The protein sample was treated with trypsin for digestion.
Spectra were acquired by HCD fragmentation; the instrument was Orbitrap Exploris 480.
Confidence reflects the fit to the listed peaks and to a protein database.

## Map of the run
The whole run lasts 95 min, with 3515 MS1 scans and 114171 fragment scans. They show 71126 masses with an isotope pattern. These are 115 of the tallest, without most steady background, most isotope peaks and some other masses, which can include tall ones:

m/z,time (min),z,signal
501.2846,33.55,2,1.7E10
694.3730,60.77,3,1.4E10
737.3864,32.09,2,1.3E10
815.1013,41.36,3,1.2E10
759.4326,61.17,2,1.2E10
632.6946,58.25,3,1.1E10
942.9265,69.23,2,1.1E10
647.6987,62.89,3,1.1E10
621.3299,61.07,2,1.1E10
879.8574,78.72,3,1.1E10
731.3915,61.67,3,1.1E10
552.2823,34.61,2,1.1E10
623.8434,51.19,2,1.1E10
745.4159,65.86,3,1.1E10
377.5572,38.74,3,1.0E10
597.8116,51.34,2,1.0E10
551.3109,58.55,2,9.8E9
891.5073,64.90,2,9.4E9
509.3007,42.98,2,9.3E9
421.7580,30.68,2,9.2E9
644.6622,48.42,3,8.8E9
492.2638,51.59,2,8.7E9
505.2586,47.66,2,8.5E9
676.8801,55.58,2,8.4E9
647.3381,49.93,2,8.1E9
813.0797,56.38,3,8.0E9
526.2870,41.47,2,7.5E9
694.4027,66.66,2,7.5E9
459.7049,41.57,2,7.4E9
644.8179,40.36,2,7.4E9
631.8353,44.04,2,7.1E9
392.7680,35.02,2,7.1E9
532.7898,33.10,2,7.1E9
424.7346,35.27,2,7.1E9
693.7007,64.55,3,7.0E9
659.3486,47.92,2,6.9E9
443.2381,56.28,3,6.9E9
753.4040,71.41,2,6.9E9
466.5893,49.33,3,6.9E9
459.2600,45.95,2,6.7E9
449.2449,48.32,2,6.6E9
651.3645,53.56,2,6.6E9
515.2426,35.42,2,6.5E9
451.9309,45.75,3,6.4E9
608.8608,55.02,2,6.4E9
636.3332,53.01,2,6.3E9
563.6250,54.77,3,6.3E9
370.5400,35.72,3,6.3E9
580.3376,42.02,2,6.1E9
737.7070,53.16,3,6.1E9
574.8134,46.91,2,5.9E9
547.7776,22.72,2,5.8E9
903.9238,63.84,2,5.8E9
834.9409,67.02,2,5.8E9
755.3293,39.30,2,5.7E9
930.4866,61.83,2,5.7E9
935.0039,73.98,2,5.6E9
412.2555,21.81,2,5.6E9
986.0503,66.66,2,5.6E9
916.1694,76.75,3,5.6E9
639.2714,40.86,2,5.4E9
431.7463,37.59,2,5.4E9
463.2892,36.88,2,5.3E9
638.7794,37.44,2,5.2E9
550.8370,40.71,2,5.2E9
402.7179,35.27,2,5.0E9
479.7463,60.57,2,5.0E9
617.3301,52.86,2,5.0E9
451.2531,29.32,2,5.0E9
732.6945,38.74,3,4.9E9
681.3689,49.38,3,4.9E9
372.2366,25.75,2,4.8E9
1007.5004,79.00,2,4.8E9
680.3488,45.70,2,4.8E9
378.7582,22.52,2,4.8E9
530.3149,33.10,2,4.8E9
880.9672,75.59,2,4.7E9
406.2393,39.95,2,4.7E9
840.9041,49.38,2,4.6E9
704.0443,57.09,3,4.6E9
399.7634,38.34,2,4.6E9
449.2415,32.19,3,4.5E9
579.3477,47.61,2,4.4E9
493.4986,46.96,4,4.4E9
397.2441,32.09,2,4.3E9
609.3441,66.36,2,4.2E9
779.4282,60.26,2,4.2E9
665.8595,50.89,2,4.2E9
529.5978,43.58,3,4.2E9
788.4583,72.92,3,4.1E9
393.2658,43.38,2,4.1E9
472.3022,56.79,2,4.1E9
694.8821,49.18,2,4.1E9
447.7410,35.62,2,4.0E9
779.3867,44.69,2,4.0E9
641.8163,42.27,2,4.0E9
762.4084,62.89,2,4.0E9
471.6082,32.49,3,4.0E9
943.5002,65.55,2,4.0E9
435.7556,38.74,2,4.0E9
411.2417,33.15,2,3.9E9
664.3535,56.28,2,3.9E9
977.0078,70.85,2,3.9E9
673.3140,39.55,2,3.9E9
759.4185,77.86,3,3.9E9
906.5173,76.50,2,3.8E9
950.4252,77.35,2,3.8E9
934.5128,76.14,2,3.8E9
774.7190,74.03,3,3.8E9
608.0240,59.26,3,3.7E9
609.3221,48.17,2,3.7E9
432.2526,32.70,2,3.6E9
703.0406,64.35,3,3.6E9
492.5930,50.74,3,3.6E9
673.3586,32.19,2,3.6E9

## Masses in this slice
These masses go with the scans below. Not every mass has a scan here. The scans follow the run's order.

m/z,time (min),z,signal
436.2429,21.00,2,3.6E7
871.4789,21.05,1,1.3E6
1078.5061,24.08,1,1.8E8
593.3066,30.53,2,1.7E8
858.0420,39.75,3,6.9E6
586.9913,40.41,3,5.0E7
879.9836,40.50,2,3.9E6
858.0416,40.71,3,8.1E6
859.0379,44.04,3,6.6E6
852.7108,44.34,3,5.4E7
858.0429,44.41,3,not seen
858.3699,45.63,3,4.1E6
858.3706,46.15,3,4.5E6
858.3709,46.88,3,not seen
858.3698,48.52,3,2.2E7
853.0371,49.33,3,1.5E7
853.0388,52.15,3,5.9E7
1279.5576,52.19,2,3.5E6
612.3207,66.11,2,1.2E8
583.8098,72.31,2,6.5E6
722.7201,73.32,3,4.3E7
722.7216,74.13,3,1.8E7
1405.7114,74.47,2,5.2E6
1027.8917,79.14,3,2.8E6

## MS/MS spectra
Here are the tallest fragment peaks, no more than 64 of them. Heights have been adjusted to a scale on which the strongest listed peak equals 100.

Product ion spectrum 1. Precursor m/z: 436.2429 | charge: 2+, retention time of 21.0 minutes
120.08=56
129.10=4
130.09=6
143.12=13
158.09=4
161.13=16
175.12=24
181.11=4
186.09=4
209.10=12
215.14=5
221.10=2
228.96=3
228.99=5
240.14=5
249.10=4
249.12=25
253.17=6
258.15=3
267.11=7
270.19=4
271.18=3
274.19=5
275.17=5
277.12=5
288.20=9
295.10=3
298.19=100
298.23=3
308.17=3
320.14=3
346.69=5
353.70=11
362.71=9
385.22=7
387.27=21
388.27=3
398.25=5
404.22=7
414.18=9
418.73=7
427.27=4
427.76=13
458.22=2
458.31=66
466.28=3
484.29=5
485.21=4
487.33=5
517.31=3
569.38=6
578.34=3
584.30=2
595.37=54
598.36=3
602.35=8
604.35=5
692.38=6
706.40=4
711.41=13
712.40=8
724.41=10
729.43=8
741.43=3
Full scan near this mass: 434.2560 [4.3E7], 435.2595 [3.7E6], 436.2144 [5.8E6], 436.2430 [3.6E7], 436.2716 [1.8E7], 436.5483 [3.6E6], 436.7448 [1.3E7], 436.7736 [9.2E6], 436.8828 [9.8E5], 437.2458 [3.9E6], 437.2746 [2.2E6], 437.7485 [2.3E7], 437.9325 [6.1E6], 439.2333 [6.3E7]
Peaks accounted for: 120.08 = Imm-F; 158.09 = y1-NH3; 175.12 = y1; 181.11 = int(HA-CO); 209.10 = int(HA); 249.10 = int(EH-H2O); 249.12 = a2; 267.11 = int(EH); 270.19 = y2-H2O; 271.18 = y2-NH3; 277.12 = b2; 288.20 = y2; 298.19 = y5++; 308.17 = int(HAV); 353.70 = y6-H2O++; 362.71 = y6++; 387.27 = y3; 414.18 = b3; 458.31 = y4; 485.21 = b4; 578.34 = y5-NH3; 595.37 = y5; 706.40 = y6-H2O; 724.41 = y6
Plausible peptides:
  FEHAVIR (99%)

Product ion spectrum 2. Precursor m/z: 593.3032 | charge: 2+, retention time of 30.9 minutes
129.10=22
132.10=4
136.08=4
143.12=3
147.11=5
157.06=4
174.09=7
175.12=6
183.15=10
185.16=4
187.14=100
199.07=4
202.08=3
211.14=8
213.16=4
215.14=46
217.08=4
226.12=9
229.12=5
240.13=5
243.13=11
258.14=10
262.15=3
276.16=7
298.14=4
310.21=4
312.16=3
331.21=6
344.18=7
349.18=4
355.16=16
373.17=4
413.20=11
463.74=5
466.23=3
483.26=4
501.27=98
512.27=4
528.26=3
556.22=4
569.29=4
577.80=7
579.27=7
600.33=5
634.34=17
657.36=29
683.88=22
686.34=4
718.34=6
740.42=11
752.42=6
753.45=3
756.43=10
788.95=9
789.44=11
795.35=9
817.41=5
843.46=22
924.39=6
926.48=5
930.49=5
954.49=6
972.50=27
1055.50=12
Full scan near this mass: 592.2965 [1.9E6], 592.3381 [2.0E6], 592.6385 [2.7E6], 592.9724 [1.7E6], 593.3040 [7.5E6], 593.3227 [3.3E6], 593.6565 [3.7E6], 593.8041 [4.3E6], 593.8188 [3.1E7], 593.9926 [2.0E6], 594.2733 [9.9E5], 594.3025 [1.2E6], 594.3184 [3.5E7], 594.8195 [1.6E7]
Peaks accounted for: 132.10 = y1; 215.14 = a2; 229.12 = y2-NH3; 243.13 = b2; 344.18 = a3; 686.34 = y6; 1055.50 = y9-NH3
Plausible peptides:
  IEEKPVDENI (90%)
Probable co-eluting peptide: TLESVGVPQEK [z=2] - 147.11 = y1; 276.16 = y2; 501.27 = y4; 600.33 = y5; 657.36 = y6; 756.43 = y7; 843.46 = y8; 972.50 = y9

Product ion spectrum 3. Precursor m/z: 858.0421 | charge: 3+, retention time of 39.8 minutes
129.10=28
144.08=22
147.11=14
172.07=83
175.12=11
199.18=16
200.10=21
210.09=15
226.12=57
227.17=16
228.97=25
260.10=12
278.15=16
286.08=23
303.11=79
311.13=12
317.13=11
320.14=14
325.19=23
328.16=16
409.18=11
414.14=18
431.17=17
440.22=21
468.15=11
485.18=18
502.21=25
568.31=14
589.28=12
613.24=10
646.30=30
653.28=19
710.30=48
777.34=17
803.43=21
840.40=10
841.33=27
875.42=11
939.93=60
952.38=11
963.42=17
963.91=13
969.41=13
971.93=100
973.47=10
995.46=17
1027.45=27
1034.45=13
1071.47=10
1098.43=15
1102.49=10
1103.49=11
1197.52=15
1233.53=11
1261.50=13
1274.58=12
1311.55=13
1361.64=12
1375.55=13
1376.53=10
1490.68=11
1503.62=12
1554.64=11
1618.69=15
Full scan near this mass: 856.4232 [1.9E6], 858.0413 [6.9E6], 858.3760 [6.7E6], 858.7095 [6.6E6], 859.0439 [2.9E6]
Peaks accounted for: 129.10 = y1-H2O; 144.08 = a2; 147.11 = y1; 172.07 = b2; 200.10 = int(QA); 226.12 = int(QP); 260.10 = int(MQ); 278.15 = y2; 286.08 = b3-NH3; 303.11 = b3; 317.13 = int(GMQ); 325.19 = int(PQV); 328.16 = int(QAQ); 414.14 = b4-NH3; 431.17 = b4; 485.18 = b5-NH3; 502.21 = b5; 568.31 = int(PQVDK); 613.24 = b6-NH3; 646.30 = y6-CH4SO; 653.28 = y5; 710.30 = y6; 777.34 = y7-CH4SO; 841.33 = y7; 939.93 = y16-CH4SO++; 952.38 = y8-NH3; 963.42 = y16-NH3++; 969.41 = y8; 971.93 = y16++; 1027.45 = y17-NH3++; 1034.45 = y9-CH4SO; 1071.47 = y18++; 1098.43 = y9; 1197.52 = y10-CH4SO; 1261.50 = y10; 1311.55 = y11-CH4SO; 1375.55 = y11; 1618.69 = y13
Plausible peptides:
  NGMQAQPQVDKNYEQMGPM[Oxidation]MMK (50%)
  NGMQAQPQVDKNYEQMGPMM[Oxidation]MK (45%)
The fragments leave the site open.

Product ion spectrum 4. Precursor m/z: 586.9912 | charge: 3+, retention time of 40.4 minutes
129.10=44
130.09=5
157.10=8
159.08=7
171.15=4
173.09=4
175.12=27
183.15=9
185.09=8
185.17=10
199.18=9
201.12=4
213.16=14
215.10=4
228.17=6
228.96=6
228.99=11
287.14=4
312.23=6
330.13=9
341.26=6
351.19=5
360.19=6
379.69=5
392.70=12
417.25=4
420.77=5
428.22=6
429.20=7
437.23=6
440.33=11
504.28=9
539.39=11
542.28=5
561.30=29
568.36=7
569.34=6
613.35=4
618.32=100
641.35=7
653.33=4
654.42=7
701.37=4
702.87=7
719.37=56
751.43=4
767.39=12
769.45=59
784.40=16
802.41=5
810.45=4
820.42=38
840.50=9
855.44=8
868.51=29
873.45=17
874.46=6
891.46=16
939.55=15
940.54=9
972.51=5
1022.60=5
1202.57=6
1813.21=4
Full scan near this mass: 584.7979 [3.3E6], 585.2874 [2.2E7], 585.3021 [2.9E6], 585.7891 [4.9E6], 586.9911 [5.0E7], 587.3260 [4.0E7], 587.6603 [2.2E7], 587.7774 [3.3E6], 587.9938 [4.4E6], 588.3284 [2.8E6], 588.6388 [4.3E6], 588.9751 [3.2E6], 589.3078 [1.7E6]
Peaks accounted for: 159.08 = int(TG); 173.09 = int(AT); 175.12 = y1; 185.17 = int(VL-CO); 201.12 = int(SL); 213.16 = int(VL); 215.10 = int(VD); 228.17 = b2; 287.14 = y2-NH3; 312.23 = int(VLV); 330.13 = int(VDD); 341.26 = b3; 351.19 = y7-H2O++; 360.19 = y7++; 417.25 = y3; 429.20 = int(VVDD); 437.23 = y9-H2O++; 440.33 = b4; 504.28 = y4; 539.39 = b5; 561.30 = y5; 618.32 = y6; 654.42 = b6; 701.37 = y7-H2O; 719.37 = y7; 751.43 = b7-H2O; 769.45 = b7; 802.41 = y8-H2O; 820.42 = y8; 868.51 = b8; 873.45 = y9-H2O; 891.46 = y9; 939.55 = b9; 972.51 = y10-H2O; 1022.60 = b10-H2O; 1202.57 = y12-H2O
Plausible peptides:
  KVLVVDDVATTGGSLER (99%)

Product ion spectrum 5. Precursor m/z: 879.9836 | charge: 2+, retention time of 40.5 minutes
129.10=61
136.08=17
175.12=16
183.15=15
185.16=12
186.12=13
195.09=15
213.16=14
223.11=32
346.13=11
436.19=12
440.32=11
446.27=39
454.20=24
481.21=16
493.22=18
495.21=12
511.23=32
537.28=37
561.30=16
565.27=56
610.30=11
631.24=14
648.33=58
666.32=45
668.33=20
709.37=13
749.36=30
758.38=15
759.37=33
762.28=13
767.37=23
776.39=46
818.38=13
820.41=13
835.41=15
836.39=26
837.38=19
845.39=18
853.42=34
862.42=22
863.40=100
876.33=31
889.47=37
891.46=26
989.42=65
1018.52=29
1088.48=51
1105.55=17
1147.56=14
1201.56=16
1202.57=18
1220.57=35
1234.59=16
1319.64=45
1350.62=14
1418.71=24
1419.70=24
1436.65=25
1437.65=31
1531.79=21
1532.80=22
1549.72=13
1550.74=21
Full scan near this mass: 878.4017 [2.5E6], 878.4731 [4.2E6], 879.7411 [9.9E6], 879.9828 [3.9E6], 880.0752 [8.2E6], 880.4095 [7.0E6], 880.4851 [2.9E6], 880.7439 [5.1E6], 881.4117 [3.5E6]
The same neutral mass as scan 4, at another charge and at about the same time. Shared peaks include that scan's b4, y1, y5, y8 and y9.
Peaks accounted for: 175.12 = y1; 440.32 = b4; 561.30 = y5; 820.41 = y8; 891.46 = y9; 1105.55 = y11; 1202.57 = y12-H2O; 1220.57 = y12; 1319.64 = y13; 1418.71 = y14; 1419.70 = y14 13C; 1531.79 = y15; 1532.80 = y15 13C
Plausible peptides:
  KVLVVDDVATTGGSLER (90%)

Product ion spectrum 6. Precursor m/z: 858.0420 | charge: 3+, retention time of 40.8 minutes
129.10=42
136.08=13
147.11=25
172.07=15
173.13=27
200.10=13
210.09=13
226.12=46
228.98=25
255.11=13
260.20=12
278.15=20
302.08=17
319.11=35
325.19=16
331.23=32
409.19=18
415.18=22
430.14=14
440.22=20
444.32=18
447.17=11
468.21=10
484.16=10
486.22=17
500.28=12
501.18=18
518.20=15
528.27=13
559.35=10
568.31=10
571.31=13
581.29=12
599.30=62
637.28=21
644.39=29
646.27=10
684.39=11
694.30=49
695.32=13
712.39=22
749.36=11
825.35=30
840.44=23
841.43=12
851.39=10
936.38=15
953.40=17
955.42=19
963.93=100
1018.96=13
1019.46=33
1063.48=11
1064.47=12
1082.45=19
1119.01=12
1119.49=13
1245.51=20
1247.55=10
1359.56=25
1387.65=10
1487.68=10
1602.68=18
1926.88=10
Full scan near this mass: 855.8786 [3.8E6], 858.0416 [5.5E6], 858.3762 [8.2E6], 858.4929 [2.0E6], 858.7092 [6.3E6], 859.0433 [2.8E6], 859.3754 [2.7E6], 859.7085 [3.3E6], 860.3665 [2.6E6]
Peaks accounted for: 129.10 = y1-H2O; 136.08 = Imm-Y; 147.11 = y1; 172.07 = b2; 200.10 = int(QA); 226.12 = int(QP); 255.11 = b3-CH4SO; 278.15 = y2; 302.08 = b3-NH3; 319.11 = b3; 325.19 = int(PQV); 409.19 = y3; 430.14 = b4-NH3; 440.22 = int(PQVD); 447.17 = b4; 501.18 = b5-NH3; 518.20 = b5; 568.31 = int(PQVDK); 637.28 = y5; 646.27 = b6; 694.30 = y6; 825.35 = y7; 851.39 = y14++; 936.38 = y8-NH3; 953.40 = y8; 955.42 = y16-NH3++; 963.93 = y16++; 1018.96 = y17-H2O++; 1019.46 = y17-NH3++; 1063.48 = y18++; 1082.45 = y9; 1119.01 = y19-NH3++; 1245.51 = y10; 1359.56 = y11; 1487.68 = y12; 1602.68 = y13; 1926.88 = y16
Plausible peptides:
  NGM[Oxidation]QAQPQVDKNYEQMGPMMMK (99%)

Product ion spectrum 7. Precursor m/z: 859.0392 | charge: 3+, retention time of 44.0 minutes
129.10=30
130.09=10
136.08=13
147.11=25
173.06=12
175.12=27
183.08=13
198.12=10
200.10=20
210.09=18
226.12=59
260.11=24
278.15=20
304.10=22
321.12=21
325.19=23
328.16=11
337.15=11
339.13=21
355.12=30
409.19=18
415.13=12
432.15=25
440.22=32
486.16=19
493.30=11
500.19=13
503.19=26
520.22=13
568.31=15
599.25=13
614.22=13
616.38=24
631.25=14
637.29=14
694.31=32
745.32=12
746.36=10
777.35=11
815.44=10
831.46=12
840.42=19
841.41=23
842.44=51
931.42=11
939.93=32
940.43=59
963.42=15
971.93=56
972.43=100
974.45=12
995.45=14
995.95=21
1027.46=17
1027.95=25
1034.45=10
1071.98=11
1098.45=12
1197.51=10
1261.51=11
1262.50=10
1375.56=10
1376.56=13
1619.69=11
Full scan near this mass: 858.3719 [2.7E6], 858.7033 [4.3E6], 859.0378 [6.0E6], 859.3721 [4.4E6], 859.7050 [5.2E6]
Peaks accounted for: 129.10 = y1-H2O; 130.09 = y1-NH3; 136.08 = Imm-Y; 147.11 = y1; 173.06 = b2; 278.15 = y2; 304.10 = b3; 325.19 = int(PQV); 328.16 = int(QAQ); 409.19 = y3; 415.13 = b4-NH3; 432.15 = b4; 440.22 = int(PQVD); 486.16 = b5-NH3; 503.19 = b5; 568.31 = int(PQVDK); 614.22 = b6-NH3; 631.25 = b6; 637.29 = y5; 694.31 = y6; 777.35 = y7-CH4SO; 939.93 = y16-CH4SO++; 940.43 = y16-CH4SO++ 13C; 963.42 = y16-NH3++; 971.93 = y16++; 972.43 = y16++ 13C; 1027.46 = y17-NH3++; 1027.95 = y17-NH3++ 13C; 1034.45 = y9-CH4SO; 1098.45 = y9; 1197.51 = y10-CH4SO; 1261.51 = y10; 1375.56 = y11; 1376.56 = y11 13C
Plausible peptides:
  N[Deamidated]GMQAQPQVDKNYEQM[Oxidation]GPMMMK isolated at M+2 (90%)

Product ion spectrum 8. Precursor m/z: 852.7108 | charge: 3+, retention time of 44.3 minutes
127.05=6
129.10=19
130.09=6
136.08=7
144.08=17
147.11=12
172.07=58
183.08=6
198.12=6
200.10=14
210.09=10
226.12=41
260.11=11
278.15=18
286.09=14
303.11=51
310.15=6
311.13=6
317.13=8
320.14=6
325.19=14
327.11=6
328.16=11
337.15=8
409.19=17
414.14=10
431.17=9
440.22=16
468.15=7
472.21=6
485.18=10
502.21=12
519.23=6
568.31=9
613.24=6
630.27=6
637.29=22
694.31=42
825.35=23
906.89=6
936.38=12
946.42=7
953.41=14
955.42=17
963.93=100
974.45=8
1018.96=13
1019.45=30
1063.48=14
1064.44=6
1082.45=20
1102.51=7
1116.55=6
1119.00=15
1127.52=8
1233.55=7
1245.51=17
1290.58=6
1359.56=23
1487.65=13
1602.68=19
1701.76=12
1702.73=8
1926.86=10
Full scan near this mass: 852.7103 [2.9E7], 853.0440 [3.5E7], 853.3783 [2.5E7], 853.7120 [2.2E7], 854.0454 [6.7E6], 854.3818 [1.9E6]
Relative to scan 6, the neutral mass is about 15.99 Da lighter. The peaks in common include that scan's y9, y10, y11, y12, y13, y16, y16++ and y18++. Moved by the same mass: scan 6's b3 to 303.11, b4 to 431.17, b5 to 502.21, b6 to 630.27.
Peaks accounted for: 129.10 = y1-H2O; 130.09 = y1-NH3; 136.08 = Imm-Y; 144.08 = a2; 147.11 = y1; 172.07 = b2; 198.12 = int(QP-CO); 200.10 = int(QA); 226.12 = int(QP); 260.11 = int(MQ); 278.15 = y2; 286.09 = b3-NH3; 303.11 = b3; 317.13 = int(GMQ); 325.19 = int(PQV); 328.16 = int(QAQ); 409.19 = y3; 414.14 = b4-NH3; 431.17 = b4; 440.22 = int(PQVD); 485.18 = b5-NH3; 502.21 = b5; 568.31 = int(PQVDK); 613.24 = b6-NH3; 630.27 = b6; 637.29 = y5; 694.31 = y6; 825.35 = y7; 906.89 = y15-NH3++; 936.38 = y8-NH3; 953.41 = y8; 955.42 = y16-NH3++; 963.93 = y16++; 1018.96 = y17-H2O++; 1019.45 = y17-NH3++; 1063.48 = y18++; 1064.44 = y9-H2O; 1082.45 = y9; 1119.00 = y19-NH3++; 1127.52 = y19++; 1245.51 = y10; 1359.56 = y11; 1487.65 = y12; 1602.68 = y13; 1701.76 = y14; 1926.86 = y16
Plausible peptides:
  NGMQAQPQVDKNYEQMGPMMMK (99%)

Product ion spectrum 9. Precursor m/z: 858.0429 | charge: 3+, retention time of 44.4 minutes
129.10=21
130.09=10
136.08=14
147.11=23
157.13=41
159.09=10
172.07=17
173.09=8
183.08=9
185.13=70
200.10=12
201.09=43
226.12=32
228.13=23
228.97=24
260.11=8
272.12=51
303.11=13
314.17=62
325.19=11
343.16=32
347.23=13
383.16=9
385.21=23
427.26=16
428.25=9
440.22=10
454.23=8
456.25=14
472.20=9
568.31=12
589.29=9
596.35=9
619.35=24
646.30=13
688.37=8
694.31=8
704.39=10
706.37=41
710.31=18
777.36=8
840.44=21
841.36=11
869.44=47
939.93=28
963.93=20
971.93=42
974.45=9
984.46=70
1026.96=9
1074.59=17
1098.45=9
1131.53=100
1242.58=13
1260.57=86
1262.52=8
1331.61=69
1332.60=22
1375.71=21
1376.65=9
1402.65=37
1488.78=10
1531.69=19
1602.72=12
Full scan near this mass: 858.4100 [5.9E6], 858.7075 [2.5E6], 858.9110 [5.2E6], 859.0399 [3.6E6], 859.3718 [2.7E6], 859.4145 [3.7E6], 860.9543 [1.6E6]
Peaks accounted for: 129.10 = y1-H2O; 130.09 = y1-NH3; 136.08 = Imm-Y; 147.11 = y1; 172.07 = b2; 303.11 = b3; 589.29 = y5-CH4SO; 710.31 = y6; 939.93 = y16-CH4SO++; 971.93 = y16++; 1026.96 = y17-H2O++; 1098.45 = y9
Plausible peptides:
  NGMQAQPQVDKNYEQMGPM[Oxidation]MMK (35%)
  NGMQAQPQVDKNYEQMGPMM[Oxidation]MK (25%)
  NGMQAQPQVDKNYEQMGPMMM[Oxidation]K (20%)
  NGMQAQPQVDKNYEQM[Oxidation]GPMMMK (10%)
The fragments leave the site open.
Probable co-eluting peptide: IAEAAEFDYSGSQSLK [z=2] - 185.13 = b2; 314.17 = b3; 347.23 = y3; 385.21 = b4; 456.25 = b5; 706.37 = y7; 869.44 = y8; 984.46 = y9; 1131.53 = y10; 1260.57 = y11; 1331.61 = y12

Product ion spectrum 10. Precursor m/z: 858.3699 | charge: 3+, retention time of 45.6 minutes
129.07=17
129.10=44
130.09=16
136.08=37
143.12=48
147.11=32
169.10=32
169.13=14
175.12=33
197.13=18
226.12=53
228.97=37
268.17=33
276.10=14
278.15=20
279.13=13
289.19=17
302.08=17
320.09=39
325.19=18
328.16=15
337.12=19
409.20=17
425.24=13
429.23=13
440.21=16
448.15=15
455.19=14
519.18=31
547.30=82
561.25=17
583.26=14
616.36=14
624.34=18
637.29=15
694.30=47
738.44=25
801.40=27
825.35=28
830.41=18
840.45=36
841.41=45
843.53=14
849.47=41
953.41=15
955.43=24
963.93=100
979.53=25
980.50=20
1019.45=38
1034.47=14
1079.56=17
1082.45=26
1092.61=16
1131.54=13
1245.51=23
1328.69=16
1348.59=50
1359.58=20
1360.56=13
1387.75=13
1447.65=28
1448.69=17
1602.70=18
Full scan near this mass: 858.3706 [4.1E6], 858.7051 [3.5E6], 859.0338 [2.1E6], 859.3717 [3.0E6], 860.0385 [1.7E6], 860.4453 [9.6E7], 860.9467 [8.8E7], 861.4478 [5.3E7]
Compared with scan 6, this peptide measures about 0.98 Da heavier. Recurring here: scan 6's y6, y7, y8, y9, y10, y11, y13 and y16++. Moved by the same mass: that scan's b3 to 320.09, b4 to 448.15, b5 to 519.18.
Peaks accounted for: 129.10 = y1-H2O; 130.09 = y1-NH3; 136.08 = Imm-Y; 147.11 = y1; 278.15 = y2; 302.08 = b3-H2O; 320.09 = b3; 325.19 = int(PQV); 328.16 = int(QAQ); 409.20 = y3; 440.21 = int(PQVD); 448.15 = b4; 455.19 = b5-CH4SO; 519.18 = b5; 637.29 = y5; 694.30 = y6; 825.35 = y7; 953.41 = y8; 955.43 = y16-NH3++; 963.93 = y16++; 1019.45 = y17-NH3++; 1082.45 = y9; 1245.51 = y10; 1359.58 = y11; 1602.70 = y13
Plausible peptides:
  N[Deamidated]GM[Oxidation]QAQPQVDKNYEQMGPMMMK (95%)

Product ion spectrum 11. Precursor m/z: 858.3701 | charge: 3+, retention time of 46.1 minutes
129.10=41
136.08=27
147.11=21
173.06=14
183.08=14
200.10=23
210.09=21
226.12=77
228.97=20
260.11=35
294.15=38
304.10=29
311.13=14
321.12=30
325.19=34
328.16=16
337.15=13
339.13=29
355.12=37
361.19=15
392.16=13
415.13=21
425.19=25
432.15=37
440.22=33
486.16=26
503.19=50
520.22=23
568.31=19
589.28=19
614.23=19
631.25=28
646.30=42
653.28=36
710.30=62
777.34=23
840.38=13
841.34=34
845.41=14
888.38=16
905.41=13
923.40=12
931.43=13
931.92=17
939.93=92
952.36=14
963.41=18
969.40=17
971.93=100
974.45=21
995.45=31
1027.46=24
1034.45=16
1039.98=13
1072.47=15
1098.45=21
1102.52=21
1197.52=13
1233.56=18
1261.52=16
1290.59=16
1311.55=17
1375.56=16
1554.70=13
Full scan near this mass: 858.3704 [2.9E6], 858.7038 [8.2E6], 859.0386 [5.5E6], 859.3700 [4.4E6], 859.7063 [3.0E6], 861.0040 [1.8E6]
Peaks accounted for: 129.10 = y1-H2O; 136.08 = Imm-Y; 147.11 = y1; 173.06 = b2; 200.10 = int(QA); 226.12 = int(QP); 260.11 = int(MQ); 294.15 = y2; 304.10 = b3; 325.19 = int(PQV); 328.16 = int(QAQ); 361.19 = y3-CH4SO; 415.13 = b4-NH3; 425.19 = y3; 432.15 = b4; 486.16 = b5-NH3; 503.19 = b5; 568.31 = int(PQVDK); 589.28 = y5-CH4SO; 614.23 = b6-NH3; 631.25 = b6; 646.30 = y6-CH4SO; 653.28 = y5; 710.30 = y6; 777.34 = y7-CH4SO; 841.34 = y7; 905.41 = y8-CH4SO; 923.40 = y15++; 939.93 = y16-CH4SO++; 963.41 = y16-NH3++; 969.40 = y8; 971.93 = y16++; 1027.46 = y17-NH3++; 1034.45 = y9-CH4SO; 1098.45 = y9; 1261.52 = y10; 1311.55 = y11-CH4SO; 1375.56 = y11
Plausible peptides:
  N[Deamidated]GMQAQPQVDKNYEQMGPMMM[Oxidation]K (90%)

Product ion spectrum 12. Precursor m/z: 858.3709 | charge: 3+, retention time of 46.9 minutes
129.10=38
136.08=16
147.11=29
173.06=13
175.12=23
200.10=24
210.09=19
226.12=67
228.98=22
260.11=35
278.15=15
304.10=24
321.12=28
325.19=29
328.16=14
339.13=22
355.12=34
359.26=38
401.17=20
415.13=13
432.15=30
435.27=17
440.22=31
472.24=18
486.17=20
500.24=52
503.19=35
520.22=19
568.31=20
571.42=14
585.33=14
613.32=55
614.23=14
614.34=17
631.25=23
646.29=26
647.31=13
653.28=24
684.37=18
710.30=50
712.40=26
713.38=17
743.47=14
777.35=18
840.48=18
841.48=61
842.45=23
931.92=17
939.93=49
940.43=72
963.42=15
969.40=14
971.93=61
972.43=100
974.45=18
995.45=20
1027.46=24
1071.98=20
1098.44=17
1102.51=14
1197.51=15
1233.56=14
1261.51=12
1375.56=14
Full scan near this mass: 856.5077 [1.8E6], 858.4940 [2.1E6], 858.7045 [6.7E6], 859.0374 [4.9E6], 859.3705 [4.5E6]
Peaks accounted for: 129.10 = y1-H2O; 136.08 = Imm-Y; 147.11 = y1; 173.06 = b2; 278.15 = y2; 304.10 = b3; 325.19 = int(PQV); 415.13 = b4-NH3; 432.15 = b4; 440.22 = int(PQVD); 486.17 = b5-NH3; 503.19 = b5; 568.31 = int(PQVDK); 614.23 = b6-NH3; 631.25 = b6; 653.28 = y5; 710.30 = y6; 777.35 = y7-CH4SO; 939.93 = y16-CH4SO++; 940.43 = y16-CH4SO++ 13C; 963.42 = y16-NH3++; 969.40 = y8; 971.93 = y16++; 972.43 = y16++ 13C; 1098.44 = y9; 1197.51 = y10-CH4SO; 1261.51 = y10; 1375.56 = y11
Plausible peptides:
  N[Deamidated]GMQAQPQVDKNYEQMGPMM[Oxidation]MK (50%)
  N[Deamidated]GMQAQPQVDKNYEQMGPM[Oxidation]MMK (45%)
The fragments leave the site open.

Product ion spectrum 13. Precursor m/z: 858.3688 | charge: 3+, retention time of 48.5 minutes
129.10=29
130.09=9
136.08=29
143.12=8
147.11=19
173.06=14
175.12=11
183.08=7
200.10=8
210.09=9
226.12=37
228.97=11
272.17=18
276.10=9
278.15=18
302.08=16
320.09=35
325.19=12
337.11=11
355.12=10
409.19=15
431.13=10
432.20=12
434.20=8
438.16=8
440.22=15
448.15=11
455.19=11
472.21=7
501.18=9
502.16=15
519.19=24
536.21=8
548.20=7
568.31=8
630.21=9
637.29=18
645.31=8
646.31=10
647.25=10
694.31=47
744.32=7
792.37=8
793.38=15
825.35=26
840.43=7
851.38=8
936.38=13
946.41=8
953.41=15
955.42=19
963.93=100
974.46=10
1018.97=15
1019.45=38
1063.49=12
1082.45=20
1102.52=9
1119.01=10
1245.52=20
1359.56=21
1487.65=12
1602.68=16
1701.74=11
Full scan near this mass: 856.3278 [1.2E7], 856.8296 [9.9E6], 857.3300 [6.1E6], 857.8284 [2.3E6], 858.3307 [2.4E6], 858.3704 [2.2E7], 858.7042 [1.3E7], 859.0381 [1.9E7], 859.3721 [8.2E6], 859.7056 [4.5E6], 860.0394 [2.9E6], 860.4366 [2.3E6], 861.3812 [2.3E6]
The same precursor as scan 10, but 3 min later. Shared peaks include scan 10's y6, y7, y8, y9, y10, y11, y13 and y16++.
Peaks accounted for: 129.10 = y1-H2O; 130.09 = y1-NH3; 136.08 = Imm-Y; 147.11 = y1; 173.06 = b2; 200.10 = int(QA); 226.12 = int(QP); 276.10 = int(M[Oxidation]Q); 278.15 = y2; 302.08 = b3-H2O; 320.09 = b3; 325.19 = int(PQV); 409.19 = y3; 431.13 = b4-NH3; 440.22 = int(PQVD); 448.15 = b4; 455.19 = b5-CH4SO; 501.18 = b5-H2O; 502.16 = b5-NH3; 519.19 = b5; 568.31 = int(PQVDK); 630.21 = b6-NH3; 637.29 = y5; 647.25 = b6; 694.31 = y6; 744.32 = y12++; 825.35 = y7; 851.38 = y14++; 936.38 = y8-NH3; 953.41 = y8; 955.42 = y16-NH3++; 963.93 = y16++; 1018.97 = y17-H2O++; 1019.45 = y17-NH3++; 1063.49 = y18++; 1082.45 = y9; 1119.01 = y19-NH3++; 1245.52 = y10; 1359.56 = y11; 1487.65 = y12; 1602.68 = y13; 1701.74 = y14
Plausible peptides:
  N[Deamidated]GM[Oxidation]QAQPQVDKNYEQMGPMMMK (95%)

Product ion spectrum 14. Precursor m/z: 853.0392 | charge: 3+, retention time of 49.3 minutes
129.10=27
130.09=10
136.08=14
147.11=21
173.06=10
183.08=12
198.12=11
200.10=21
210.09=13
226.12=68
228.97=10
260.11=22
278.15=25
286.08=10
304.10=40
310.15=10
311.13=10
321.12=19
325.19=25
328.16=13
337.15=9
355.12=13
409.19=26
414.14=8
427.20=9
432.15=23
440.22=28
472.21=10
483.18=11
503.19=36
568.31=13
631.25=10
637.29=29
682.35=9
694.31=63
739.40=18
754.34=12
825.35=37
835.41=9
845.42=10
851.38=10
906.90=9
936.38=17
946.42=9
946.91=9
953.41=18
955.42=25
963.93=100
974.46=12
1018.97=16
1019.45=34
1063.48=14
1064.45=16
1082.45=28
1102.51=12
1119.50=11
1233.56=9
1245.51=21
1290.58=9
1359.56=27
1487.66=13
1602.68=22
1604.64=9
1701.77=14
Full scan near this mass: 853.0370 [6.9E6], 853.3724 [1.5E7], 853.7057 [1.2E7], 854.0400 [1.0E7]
Relative to scan 8, the neutral mass is about 0.99 Da heavier. Recurring here: scan 8's y8, y9, y10, y11, y12, y13, y16++ and y18++. Moved by the same mass: scan 8's b2 to 173.06, b3 to 304.10, b4 to 432.15, b5 to 503.19, b6 to 631.25.
Peaks accounted for: 129.10 = y1-H2O; 130.09 = y1-NH3; 136.08 = Imm-Y; 147.11 = y1; 173.06 = b2; 198.12 = int(QP-CO); 200.10 = int(QA); 226.12 = int(QP); 260.11 = int(MQ); 278.15 = y2; 286.08 = b3-H2O; 304.10 = b3; 325.19 = int(PQV); 328.16 = int(QAQ); 409.19 = y3; 414.14 = b4-H2O; 432.15 = b4; 440.22 = int(PQVD); 503.19 = b5; 568.31 = int(PQVDK); 631.25 = b6; 637.29 = y5; 682.35 = int(PQVDKN); 694.31 = y6; 825.35 = y7; 851.38 = y14++; 906.90 = y15-NH3++; 936.38 = y8-NH3; 953.41 = y8; 963.93 = y16++; 1018.97 = y17-H2O++; 1019.45 = y17-NH3++; 1063.48 = y18++; 1082.45 = y9; 1245.51 = y10; 1359.56 = y11; 1487.66 = y12; 1602.68 = y13
Plausible peptides:
  N[Deamidated]GMQAQPQVDKNYEQMGPMMMK (98%)

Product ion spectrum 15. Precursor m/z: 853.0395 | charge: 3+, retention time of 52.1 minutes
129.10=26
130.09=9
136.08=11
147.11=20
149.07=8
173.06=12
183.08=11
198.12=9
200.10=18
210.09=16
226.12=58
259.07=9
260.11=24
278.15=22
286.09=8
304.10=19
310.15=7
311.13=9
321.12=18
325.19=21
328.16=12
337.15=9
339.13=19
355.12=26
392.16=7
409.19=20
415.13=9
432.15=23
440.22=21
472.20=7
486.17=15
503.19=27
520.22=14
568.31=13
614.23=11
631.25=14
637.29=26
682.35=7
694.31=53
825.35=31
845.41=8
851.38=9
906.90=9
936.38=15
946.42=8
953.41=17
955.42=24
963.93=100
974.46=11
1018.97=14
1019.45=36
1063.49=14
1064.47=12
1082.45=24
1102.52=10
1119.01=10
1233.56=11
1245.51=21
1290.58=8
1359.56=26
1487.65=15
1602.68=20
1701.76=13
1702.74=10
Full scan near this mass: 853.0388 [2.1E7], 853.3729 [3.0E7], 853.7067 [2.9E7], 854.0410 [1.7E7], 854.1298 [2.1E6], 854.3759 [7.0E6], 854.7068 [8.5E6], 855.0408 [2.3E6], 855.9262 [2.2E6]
The same precursor as scan 14, but 3 min later. Shared peaks include scan 14's y9, y10, y11, y12, y13, y14++, y16++ and y18++.
Peaks accounted for: 129.10 = y1-H2O; 130.09 = y1-NH3; 136.08 = Imm-Y; 147.11 = y1; 173.06 = b2; 198.12 = int(QP-CO); 200.10 = int(QA); 226.12 = int(QP); 260.11 = int(MQ); 278.15 = y2; 286.09 = b3-H2O; 304.10 = b3; 325.19 = int(PQV); 328.16 = int(QAQ); 409.19 = y3; 415.13 = b4-NH3; 432.15 = b4; 486.17 = b5-NH3; 503.19 = b5; 568.31 = int(PQVDK); 614.23 = b6-NH3; 631.25 = b6; 637.29 = y5; 682.35 = int(PQVDKN); 694.31 = y6; 825.35 = y7; 851.38 = y14++; 906.90 = y15-NH3++; 936.38 = y8-NH3; 953.41 = y8; 955.42 = b9; 963.93 = y16++; 1018.97 = y17-H2O++; 1019.45 = y17-NH3++; 1063.49 = y18++; 1082.45 = y9; 1119.01 = y19-NH3++; 1245.51 = y10; 1359.56 = y11; 1487.65 = y12; 1602.68 = y13; 1701.76 = y14
Plausible peptides:
  N[Deamidated]GMQAQPQVDKNYEQMGPMMMK (90%)

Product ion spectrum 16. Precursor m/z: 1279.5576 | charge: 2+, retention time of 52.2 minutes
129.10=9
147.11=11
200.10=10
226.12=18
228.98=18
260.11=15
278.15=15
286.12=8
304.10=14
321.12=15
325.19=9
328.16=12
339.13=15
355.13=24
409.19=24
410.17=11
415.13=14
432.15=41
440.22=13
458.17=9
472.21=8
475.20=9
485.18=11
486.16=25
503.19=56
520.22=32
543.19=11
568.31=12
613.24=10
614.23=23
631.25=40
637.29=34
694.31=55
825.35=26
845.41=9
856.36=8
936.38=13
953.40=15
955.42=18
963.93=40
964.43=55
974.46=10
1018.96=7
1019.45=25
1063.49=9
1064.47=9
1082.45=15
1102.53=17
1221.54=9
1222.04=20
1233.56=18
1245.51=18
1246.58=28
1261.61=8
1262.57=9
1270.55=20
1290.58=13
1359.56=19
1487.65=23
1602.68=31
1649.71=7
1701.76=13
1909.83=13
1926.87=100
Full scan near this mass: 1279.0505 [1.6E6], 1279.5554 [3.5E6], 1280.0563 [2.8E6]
Peaks accounted for: 129.10 = y1-H2O; 147.11 = y1; 200.10 = int(QA); 226.12 = int(QP); 260.11 = int(MQ); 278.15 = y2; 286.12 = int(MGP); 304.10 = b3; 325.19 = int(PQV); 328.16 = int(QAQ); 409.19 = y3; 415.13 = b4-NH3; 432.15 = b4; 475.20 = a5; 485.18 = b5-H2O; 486.16 = b5-NH3; 503.19 = b5; 568.31 = int(PQVDK); 613.24 = b6-H2O; 614.23 = b6-NH3; 631.25 = b6; 637.29 = y5; 694.31 = y6; 825.35 = y7; 856.36 = b8; 936.38 = y8-NH3; 953.40 = y8; 955.42 = b9; 963.93 = y16++; 964.43 = y16++ 13C; 1018.96 = y17-H2O++; 1019.45 = y17-NH3++; 1082.45 = y9; 1221.54 = y21++; 1222.04 = y21++ 13C; 1245.51 = y10; 1359.56 = y11; 1487.65 = y12; 1602.68 = y13; 1701.76 = y14; 1909.83 = y16-NH3; 1926.87 = y16
Plausible peptides:
  N[Deamidated]GMQAQPQVDKNYEQMGPMMMK isolated at M+1 (90%)

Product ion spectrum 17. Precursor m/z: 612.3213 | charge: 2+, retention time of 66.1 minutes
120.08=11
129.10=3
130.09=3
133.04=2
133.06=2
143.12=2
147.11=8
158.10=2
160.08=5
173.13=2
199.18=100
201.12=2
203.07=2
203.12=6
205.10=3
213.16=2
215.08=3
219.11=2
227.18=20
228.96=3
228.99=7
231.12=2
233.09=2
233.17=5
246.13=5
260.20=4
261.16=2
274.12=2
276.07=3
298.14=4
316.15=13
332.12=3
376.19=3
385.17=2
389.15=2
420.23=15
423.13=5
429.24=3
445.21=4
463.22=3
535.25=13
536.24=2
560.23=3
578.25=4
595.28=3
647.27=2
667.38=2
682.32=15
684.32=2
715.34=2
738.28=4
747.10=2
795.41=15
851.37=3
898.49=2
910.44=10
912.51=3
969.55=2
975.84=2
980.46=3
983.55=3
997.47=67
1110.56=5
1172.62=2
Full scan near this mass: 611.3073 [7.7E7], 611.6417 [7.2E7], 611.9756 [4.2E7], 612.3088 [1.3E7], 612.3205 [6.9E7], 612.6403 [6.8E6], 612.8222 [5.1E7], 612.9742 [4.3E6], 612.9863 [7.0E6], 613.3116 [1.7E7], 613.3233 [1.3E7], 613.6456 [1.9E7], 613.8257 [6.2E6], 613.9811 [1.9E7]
Peaks accounted for: 120.08 = Imm-F; 129.10 = y1-H2O; 130.09 = y1-NH3; 133.04 = Imm-C(cam); 147.11 = y1; 173.13 = int(IS-CO); 199.18 = a2; 201.12 = int(IS); 203.07 = int(SD); 227.18 = b2; 233.17 = int(LF-CO); 246.13 = int(C[Carbamidomethyl]I-CO); 260.20 = y2; 261.16 = int(LF); 274.12 = int(C[Carbamidomethyl]I); 276.07 = int(DC[Carbamidomethyl]); 298.14 = int(ISD-H2O); 316.15 = int(ISD); 376.19 = int(DLF); 389.15 = int(DC[Carbamidomethyl]I); 420.23 = y3; 423.13 = int(FDC[Carbamidomethyl]); 429.24 = b4; 463.22 = int(SDLF); 535.25 = y4; 682.32 = y5; 795.41 = y6; 910.44 = y7; 997.47 = y8; 1110.56 = y9
Plausible peptides:
  LISDLFDC[Carbamidomethyl]IK (99%)

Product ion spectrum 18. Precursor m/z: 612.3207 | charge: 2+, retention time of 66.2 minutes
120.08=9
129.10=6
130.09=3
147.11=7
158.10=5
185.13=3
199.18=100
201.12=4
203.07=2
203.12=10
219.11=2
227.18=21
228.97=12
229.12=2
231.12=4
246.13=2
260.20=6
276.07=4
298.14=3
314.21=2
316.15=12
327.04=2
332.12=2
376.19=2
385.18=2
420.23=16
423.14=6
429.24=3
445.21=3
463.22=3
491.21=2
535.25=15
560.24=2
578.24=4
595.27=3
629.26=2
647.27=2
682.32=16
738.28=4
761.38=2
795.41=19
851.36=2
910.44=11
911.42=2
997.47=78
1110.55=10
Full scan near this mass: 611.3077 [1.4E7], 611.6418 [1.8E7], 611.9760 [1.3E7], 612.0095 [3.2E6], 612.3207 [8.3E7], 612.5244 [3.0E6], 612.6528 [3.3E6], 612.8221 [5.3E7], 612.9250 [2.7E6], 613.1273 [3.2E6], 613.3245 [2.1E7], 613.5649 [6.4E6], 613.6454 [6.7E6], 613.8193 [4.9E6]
The same precursor as scan 17 and at about the same time. Shared peaks include that scan's y2, y3, y4, y5, y6, y7, y8 and y9.
Peaks accounted for: 120.08 = Imm-F; 129.10 = y1-H2O; 130.09 = y1-NH3; 147.11 = y1; 199.18 = a2; 201.12 = int(IS); 203.07 = int(SD); 227.18 = b2; 229.12 = int(DL); 260.20 = y2; 276.07 = int(DC[Carbamidomethyl]); 298.14 = int(ISD-H2O); 314.21 = b3; 316.15 = int(ISD); 376.19 = int(DLF); 420.23 = y3; 423.14 = int(FDC[Carbamidomethyl]); 429.24 = b4; 463.22 = int(SDLF); 535.25 = y4; 682.32 = y5; 795.41 = y6; 910.44 = y7; 997.47 = y8; 1110.55 = y9
Plausible peptides:
  LISDLFDC[Carbamidomethyl]IK (99%)

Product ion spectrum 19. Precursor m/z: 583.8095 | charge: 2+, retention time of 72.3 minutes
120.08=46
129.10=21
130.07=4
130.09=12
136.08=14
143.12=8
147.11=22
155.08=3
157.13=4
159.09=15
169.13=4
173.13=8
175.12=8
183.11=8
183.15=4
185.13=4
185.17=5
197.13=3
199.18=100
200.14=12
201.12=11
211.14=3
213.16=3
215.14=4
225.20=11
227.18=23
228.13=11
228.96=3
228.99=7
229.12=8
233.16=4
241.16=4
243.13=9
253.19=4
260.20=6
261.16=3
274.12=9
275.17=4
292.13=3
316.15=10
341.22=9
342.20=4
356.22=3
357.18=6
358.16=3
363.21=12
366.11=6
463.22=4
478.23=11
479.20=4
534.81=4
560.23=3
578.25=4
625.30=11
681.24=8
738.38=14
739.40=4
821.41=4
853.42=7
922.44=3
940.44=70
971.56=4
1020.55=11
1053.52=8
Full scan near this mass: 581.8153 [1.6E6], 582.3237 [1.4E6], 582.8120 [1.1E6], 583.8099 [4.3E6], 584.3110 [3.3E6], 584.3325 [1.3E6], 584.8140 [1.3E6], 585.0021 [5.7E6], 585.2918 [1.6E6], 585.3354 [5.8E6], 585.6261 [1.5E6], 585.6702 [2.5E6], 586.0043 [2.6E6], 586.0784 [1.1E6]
Compared with scan 18, the neutral mass is about 57.02 Da lighter. The peaks in common include scan 18's b2, y1 and y2. Moved by the same mass: that scan's y3 to 363.21, y4 to 478.23, y5 to 625.30, y6 to 738.38, y7 to 853.42.
Peaks accounted for: 120.08 = Imm-F; 129.10 = y1-H2O; 130.09 = y1-NH3; 147.11 = y1; 173.13 = int(IS-CO); 183.11 = int(IS-H2O); 199.18 = a2; 201.12 = int(IS); 227.18 = b2; 229.12 = int(DL); 233.16 = int(LF-CO); 260.20 = y2; 261.16 = int(LF); 316.15 = int(ISD); 363.21 = y3; 366.11 = int(FDC); 463.22 = int(SDLF); 478.23 = y4; 479.20 = int(LFDC); 625.30 = y5; 738.38 = y6; 853.42 = y7; 940.44 = y8; 1053.52 = y9
Plausible peptides:
  LISDLFDCIK (99%)

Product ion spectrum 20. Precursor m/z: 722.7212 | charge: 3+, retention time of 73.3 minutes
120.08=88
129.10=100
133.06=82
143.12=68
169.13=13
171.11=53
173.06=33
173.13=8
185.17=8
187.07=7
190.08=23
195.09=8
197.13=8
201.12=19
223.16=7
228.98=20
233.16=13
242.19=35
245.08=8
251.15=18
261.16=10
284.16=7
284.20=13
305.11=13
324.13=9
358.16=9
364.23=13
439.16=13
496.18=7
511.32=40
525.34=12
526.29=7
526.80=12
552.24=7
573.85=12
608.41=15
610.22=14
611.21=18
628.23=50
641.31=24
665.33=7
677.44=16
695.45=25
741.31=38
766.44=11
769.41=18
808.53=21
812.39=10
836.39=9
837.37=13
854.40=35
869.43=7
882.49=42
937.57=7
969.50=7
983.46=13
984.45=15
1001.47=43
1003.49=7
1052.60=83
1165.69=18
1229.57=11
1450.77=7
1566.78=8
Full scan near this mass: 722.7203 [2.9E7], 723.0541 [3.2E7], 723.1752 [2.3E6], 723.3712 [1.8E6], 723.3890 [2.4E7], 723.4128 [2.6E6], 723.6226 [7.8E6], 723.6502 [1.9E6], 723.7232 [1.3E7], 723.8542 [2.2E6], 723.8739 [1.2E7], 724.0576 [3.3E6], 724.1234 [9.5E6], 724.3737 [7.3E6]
Peaks accounted for: 120.08 = Imm-F; 133.06 = y1; 143.12 = a2; 169.13 = int(PV-CO); 171.11 = b2; 173.06 = y2-NH3; 173.13 = int(SL-CO); 187.07 = int(GE); 190.08 = y2; 195.09 = int(HG); 197.13 = int(PV); 201.12 = int(SL); 223.16 = int(LH-CO); 233.16 = int(LF-CO); 242.19 = int(IK); 245.08 = int(ED); 251.15 = int(LH); 261.16 = int(LF); 284.16 = int(PVS); 284.20 = b3; 305.11 = y3; 324.13 = int(HGE); 358.16 = int(LED); 364.23 = int(ILH); 439.16 = int(HGED); 526.29 = int(PVSLE); 526.80 = b10++; 608.41 = b6; 610.22 = y6-H2O; 611.21 = y6-NH3; 628.23 = y6; 641.31 = int(PVSLED); 677.44 = b7-H2O; 695.45 = b7; 741.31 = y7; 808.53 = b8; 836.39 = y8-H2O; 837.37 = y8-NH3; 854.40 = y8; 869.43 = y16-NH3++; 937.57 = b9; 983.46 = y9-H2O; 984.45 = y9-NH3; 1001.47 = y9; 1052.60 = b10; 1165.69 = b11; 1229.57 = y11
Plausible peptides:
  AVIKPVSLEDLFILHGEDGN (99%)

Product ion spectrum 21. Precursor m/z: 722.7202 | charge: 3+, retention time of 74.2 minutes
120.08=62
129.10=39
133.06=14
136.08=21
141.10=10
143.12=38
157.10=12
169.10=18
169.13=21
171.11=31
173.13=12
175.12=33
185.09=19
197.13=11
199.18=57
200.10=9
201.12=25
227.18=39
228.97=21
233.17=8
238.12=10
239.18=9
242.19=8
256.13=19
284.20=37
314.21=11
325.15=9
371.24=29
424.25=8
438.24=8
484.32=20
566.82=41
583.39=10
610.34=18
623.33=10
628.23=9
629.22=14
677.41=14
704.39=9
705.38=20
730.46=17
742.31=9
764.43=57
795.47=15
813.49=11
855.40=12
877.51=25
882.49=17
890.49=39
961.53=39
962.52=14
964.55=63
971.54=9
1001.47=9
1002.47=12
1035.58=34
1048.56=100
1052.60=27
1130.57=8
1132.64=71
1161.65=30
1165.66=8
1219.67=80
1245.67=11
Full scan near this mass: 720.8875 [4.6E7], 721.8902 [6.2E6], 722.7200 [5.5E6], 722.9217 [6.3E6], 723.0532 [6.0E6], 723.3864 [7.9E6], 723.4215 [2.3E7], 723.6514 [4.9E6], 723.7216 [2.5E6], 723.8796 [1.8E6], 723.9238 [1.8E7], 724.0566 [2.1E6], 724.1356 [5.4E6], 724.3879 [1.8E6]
The same precursor as scan 20. The peaks in common include scan 20's b2, b3, b10, y1, y6 and y9.
Peaks accounted for: 120.08 = Imm-F; 133.06 = y1; 143.12 = a2; 171.11 = b2; 284.20 = b3; 628.23 = y6; 1001.47 = y9; 1052.60 = b10
Plausible peptides:
  AVIKPVSLEDLFILHGEDGN (90%)

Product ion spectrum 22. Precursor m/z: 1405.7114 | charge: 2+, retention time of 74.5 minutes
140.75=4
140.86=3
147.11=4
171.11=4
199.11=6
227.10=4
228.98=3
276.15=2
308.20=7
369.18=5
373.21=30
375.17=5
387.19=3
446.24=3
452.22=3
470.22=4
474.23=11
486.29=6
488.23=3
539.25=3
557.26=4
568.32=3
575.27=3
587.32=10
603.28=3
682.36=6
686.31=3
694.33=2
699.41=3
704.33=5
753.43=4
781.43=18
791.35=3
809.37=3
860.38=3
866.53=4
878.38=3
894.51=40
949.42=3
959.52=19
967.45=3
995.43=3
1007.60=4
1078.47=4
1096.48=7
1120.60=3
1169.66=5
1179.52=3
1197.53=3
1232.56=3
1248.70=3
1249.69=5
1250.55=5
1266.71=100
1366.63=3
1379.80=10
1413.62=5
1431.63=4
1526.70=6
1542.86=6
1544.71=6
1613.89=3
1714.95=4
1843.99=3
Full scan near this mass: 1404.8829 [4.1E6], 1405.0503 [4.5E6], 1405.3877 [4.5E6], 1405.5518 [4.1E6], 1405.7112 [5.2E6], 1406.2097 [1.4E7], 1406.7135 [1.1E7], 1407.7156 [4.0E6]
Peaks accounted for: no assignments
Plausible peptides: unidentified

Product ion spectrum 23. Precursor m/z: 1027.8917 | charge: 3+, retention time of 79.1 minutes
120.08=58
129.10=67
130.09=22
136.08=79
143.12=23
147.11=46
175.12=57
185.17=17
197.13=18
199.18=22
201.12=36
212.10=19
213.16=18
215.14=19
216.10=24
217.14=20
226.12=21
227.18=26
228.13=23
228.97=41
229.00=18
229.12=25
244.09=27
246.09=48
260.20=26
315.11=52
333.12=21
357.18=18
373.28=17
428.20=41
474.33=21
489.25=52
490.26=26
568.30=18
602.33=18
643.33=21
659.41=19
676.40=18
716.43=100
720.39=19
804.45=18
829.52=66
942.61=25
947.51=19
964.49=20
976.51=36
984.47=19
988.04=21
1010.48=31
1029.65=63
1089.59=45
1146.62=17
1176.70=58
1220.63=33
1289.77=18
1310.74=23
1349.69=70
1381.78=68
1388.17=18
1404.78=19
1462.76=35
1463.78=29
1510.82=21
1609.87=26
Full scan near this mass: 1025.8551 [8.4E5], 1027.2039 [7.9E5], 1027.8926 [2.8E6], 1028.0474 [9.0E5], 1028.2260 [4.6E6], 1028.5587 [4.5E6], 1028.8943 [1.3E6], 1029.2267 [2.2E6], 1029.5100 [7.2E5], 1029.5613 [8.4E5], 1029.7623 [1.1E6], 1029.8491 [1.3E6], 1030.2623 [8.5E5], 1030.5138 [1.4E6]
Peaks accounted for: 120.08 = Imm-F; 129.10 = y1-H2O; 130.09 = y1-NH3; 136.08 = Imm-Y; 147.11 = y1; 197.13 = int(TL-H2O); 199.18 = int(LI-CO); 201.12 = int(SL); 215.14 = int(TL); 216.10 = int(NT); 227.18 = int(LI); 228.13 = int(LN); 229.12 = int(DL); 260.20 = y2; 357.18 = int(EIN); 373.28 = y3; 474.33 = y4; 659.41 = y6; 676.40 = b6; 716.43 = y7; 829.52 = y8; 942.61 = y9; 976.51 = b9; 988.04 = y18-H2O++; 1029.65 = y10; 1089.59 = b10; 1146.62 = y21++; 1176.70 = y11; 1220.63 = b11; 1289.77 = y12; 1349.69 = b12; 1404.78 = y13; 1462.76 = b13
Plausible peptides:
  KIASYLNADLMEINTDLFSLIGNATLLK (99%)

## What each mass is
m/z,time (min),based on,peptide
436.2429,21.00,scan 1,FEHAVIR
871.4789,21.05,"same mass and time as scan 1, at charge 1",FEHAVIR
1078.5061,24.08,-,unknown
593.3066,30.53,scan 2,IEEKPVDENI
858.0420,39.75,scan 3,NGMQAQPQVDKNYEQMGPM[Oxidation]MMK (site uncertain)
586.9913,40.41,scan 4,KVLVVDDVATTGGSLER
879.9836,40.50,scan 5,KVLVVDDVATTGGSLER
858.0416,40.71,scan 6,NGM[Oxidation]QAQPQVDKNYEQMGPMMMK
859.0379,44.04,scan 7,N[Deamidated]GMQAQPQVDKNYEQM[Oxidation]GPMMMK isolated at M+2
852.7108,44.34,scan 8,NGMQAQPQVDKNYEQMGPMMMK
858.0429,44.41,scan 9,NGMQAQPQVDKNYEQMGPM[Oxidation]MMK (site uncertain)
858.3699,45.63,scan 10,N[Deamidated]GM[Oxidation]QAQPQVDKNYEQMGPMMMK
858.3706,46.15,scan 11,N[Deamidated]GMQAQPQVDKNYEQMGPMMM[Oxidation]K
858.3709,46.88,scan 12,N[Deamidated]GMQAQPQVDKNYEQMGPMM[Oxidation]MK (site uncertain)
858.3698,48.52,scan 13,N[Deamidated]GM[Oxidation]QAQPQVDKNYEQMGPMMMK
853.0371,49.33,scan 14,N[Deamidated]GMQAQPQVDKNYEQMGPMMMK
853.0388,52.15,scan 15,N[Deamidated]GMQAQPQVDKNYEQMGPMMMK
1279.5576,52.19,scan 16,N[Deamidated]GMQAQPQVDKNYEQMGPMMMK isolated at M+1
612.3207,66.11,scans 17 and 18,LISDLFDC[Carbamidomethyl]IK
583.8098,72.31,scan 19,LISDLFDCIK
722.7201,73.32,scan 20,AVIKPVSLEDLFILHGEDGN
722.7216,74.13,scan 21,AVIKPVSLEDLFILHGEDGN
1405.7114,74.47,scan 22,unknown
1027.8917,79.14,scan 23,KIASYLNADLMEINTDLFSLIGNATLLK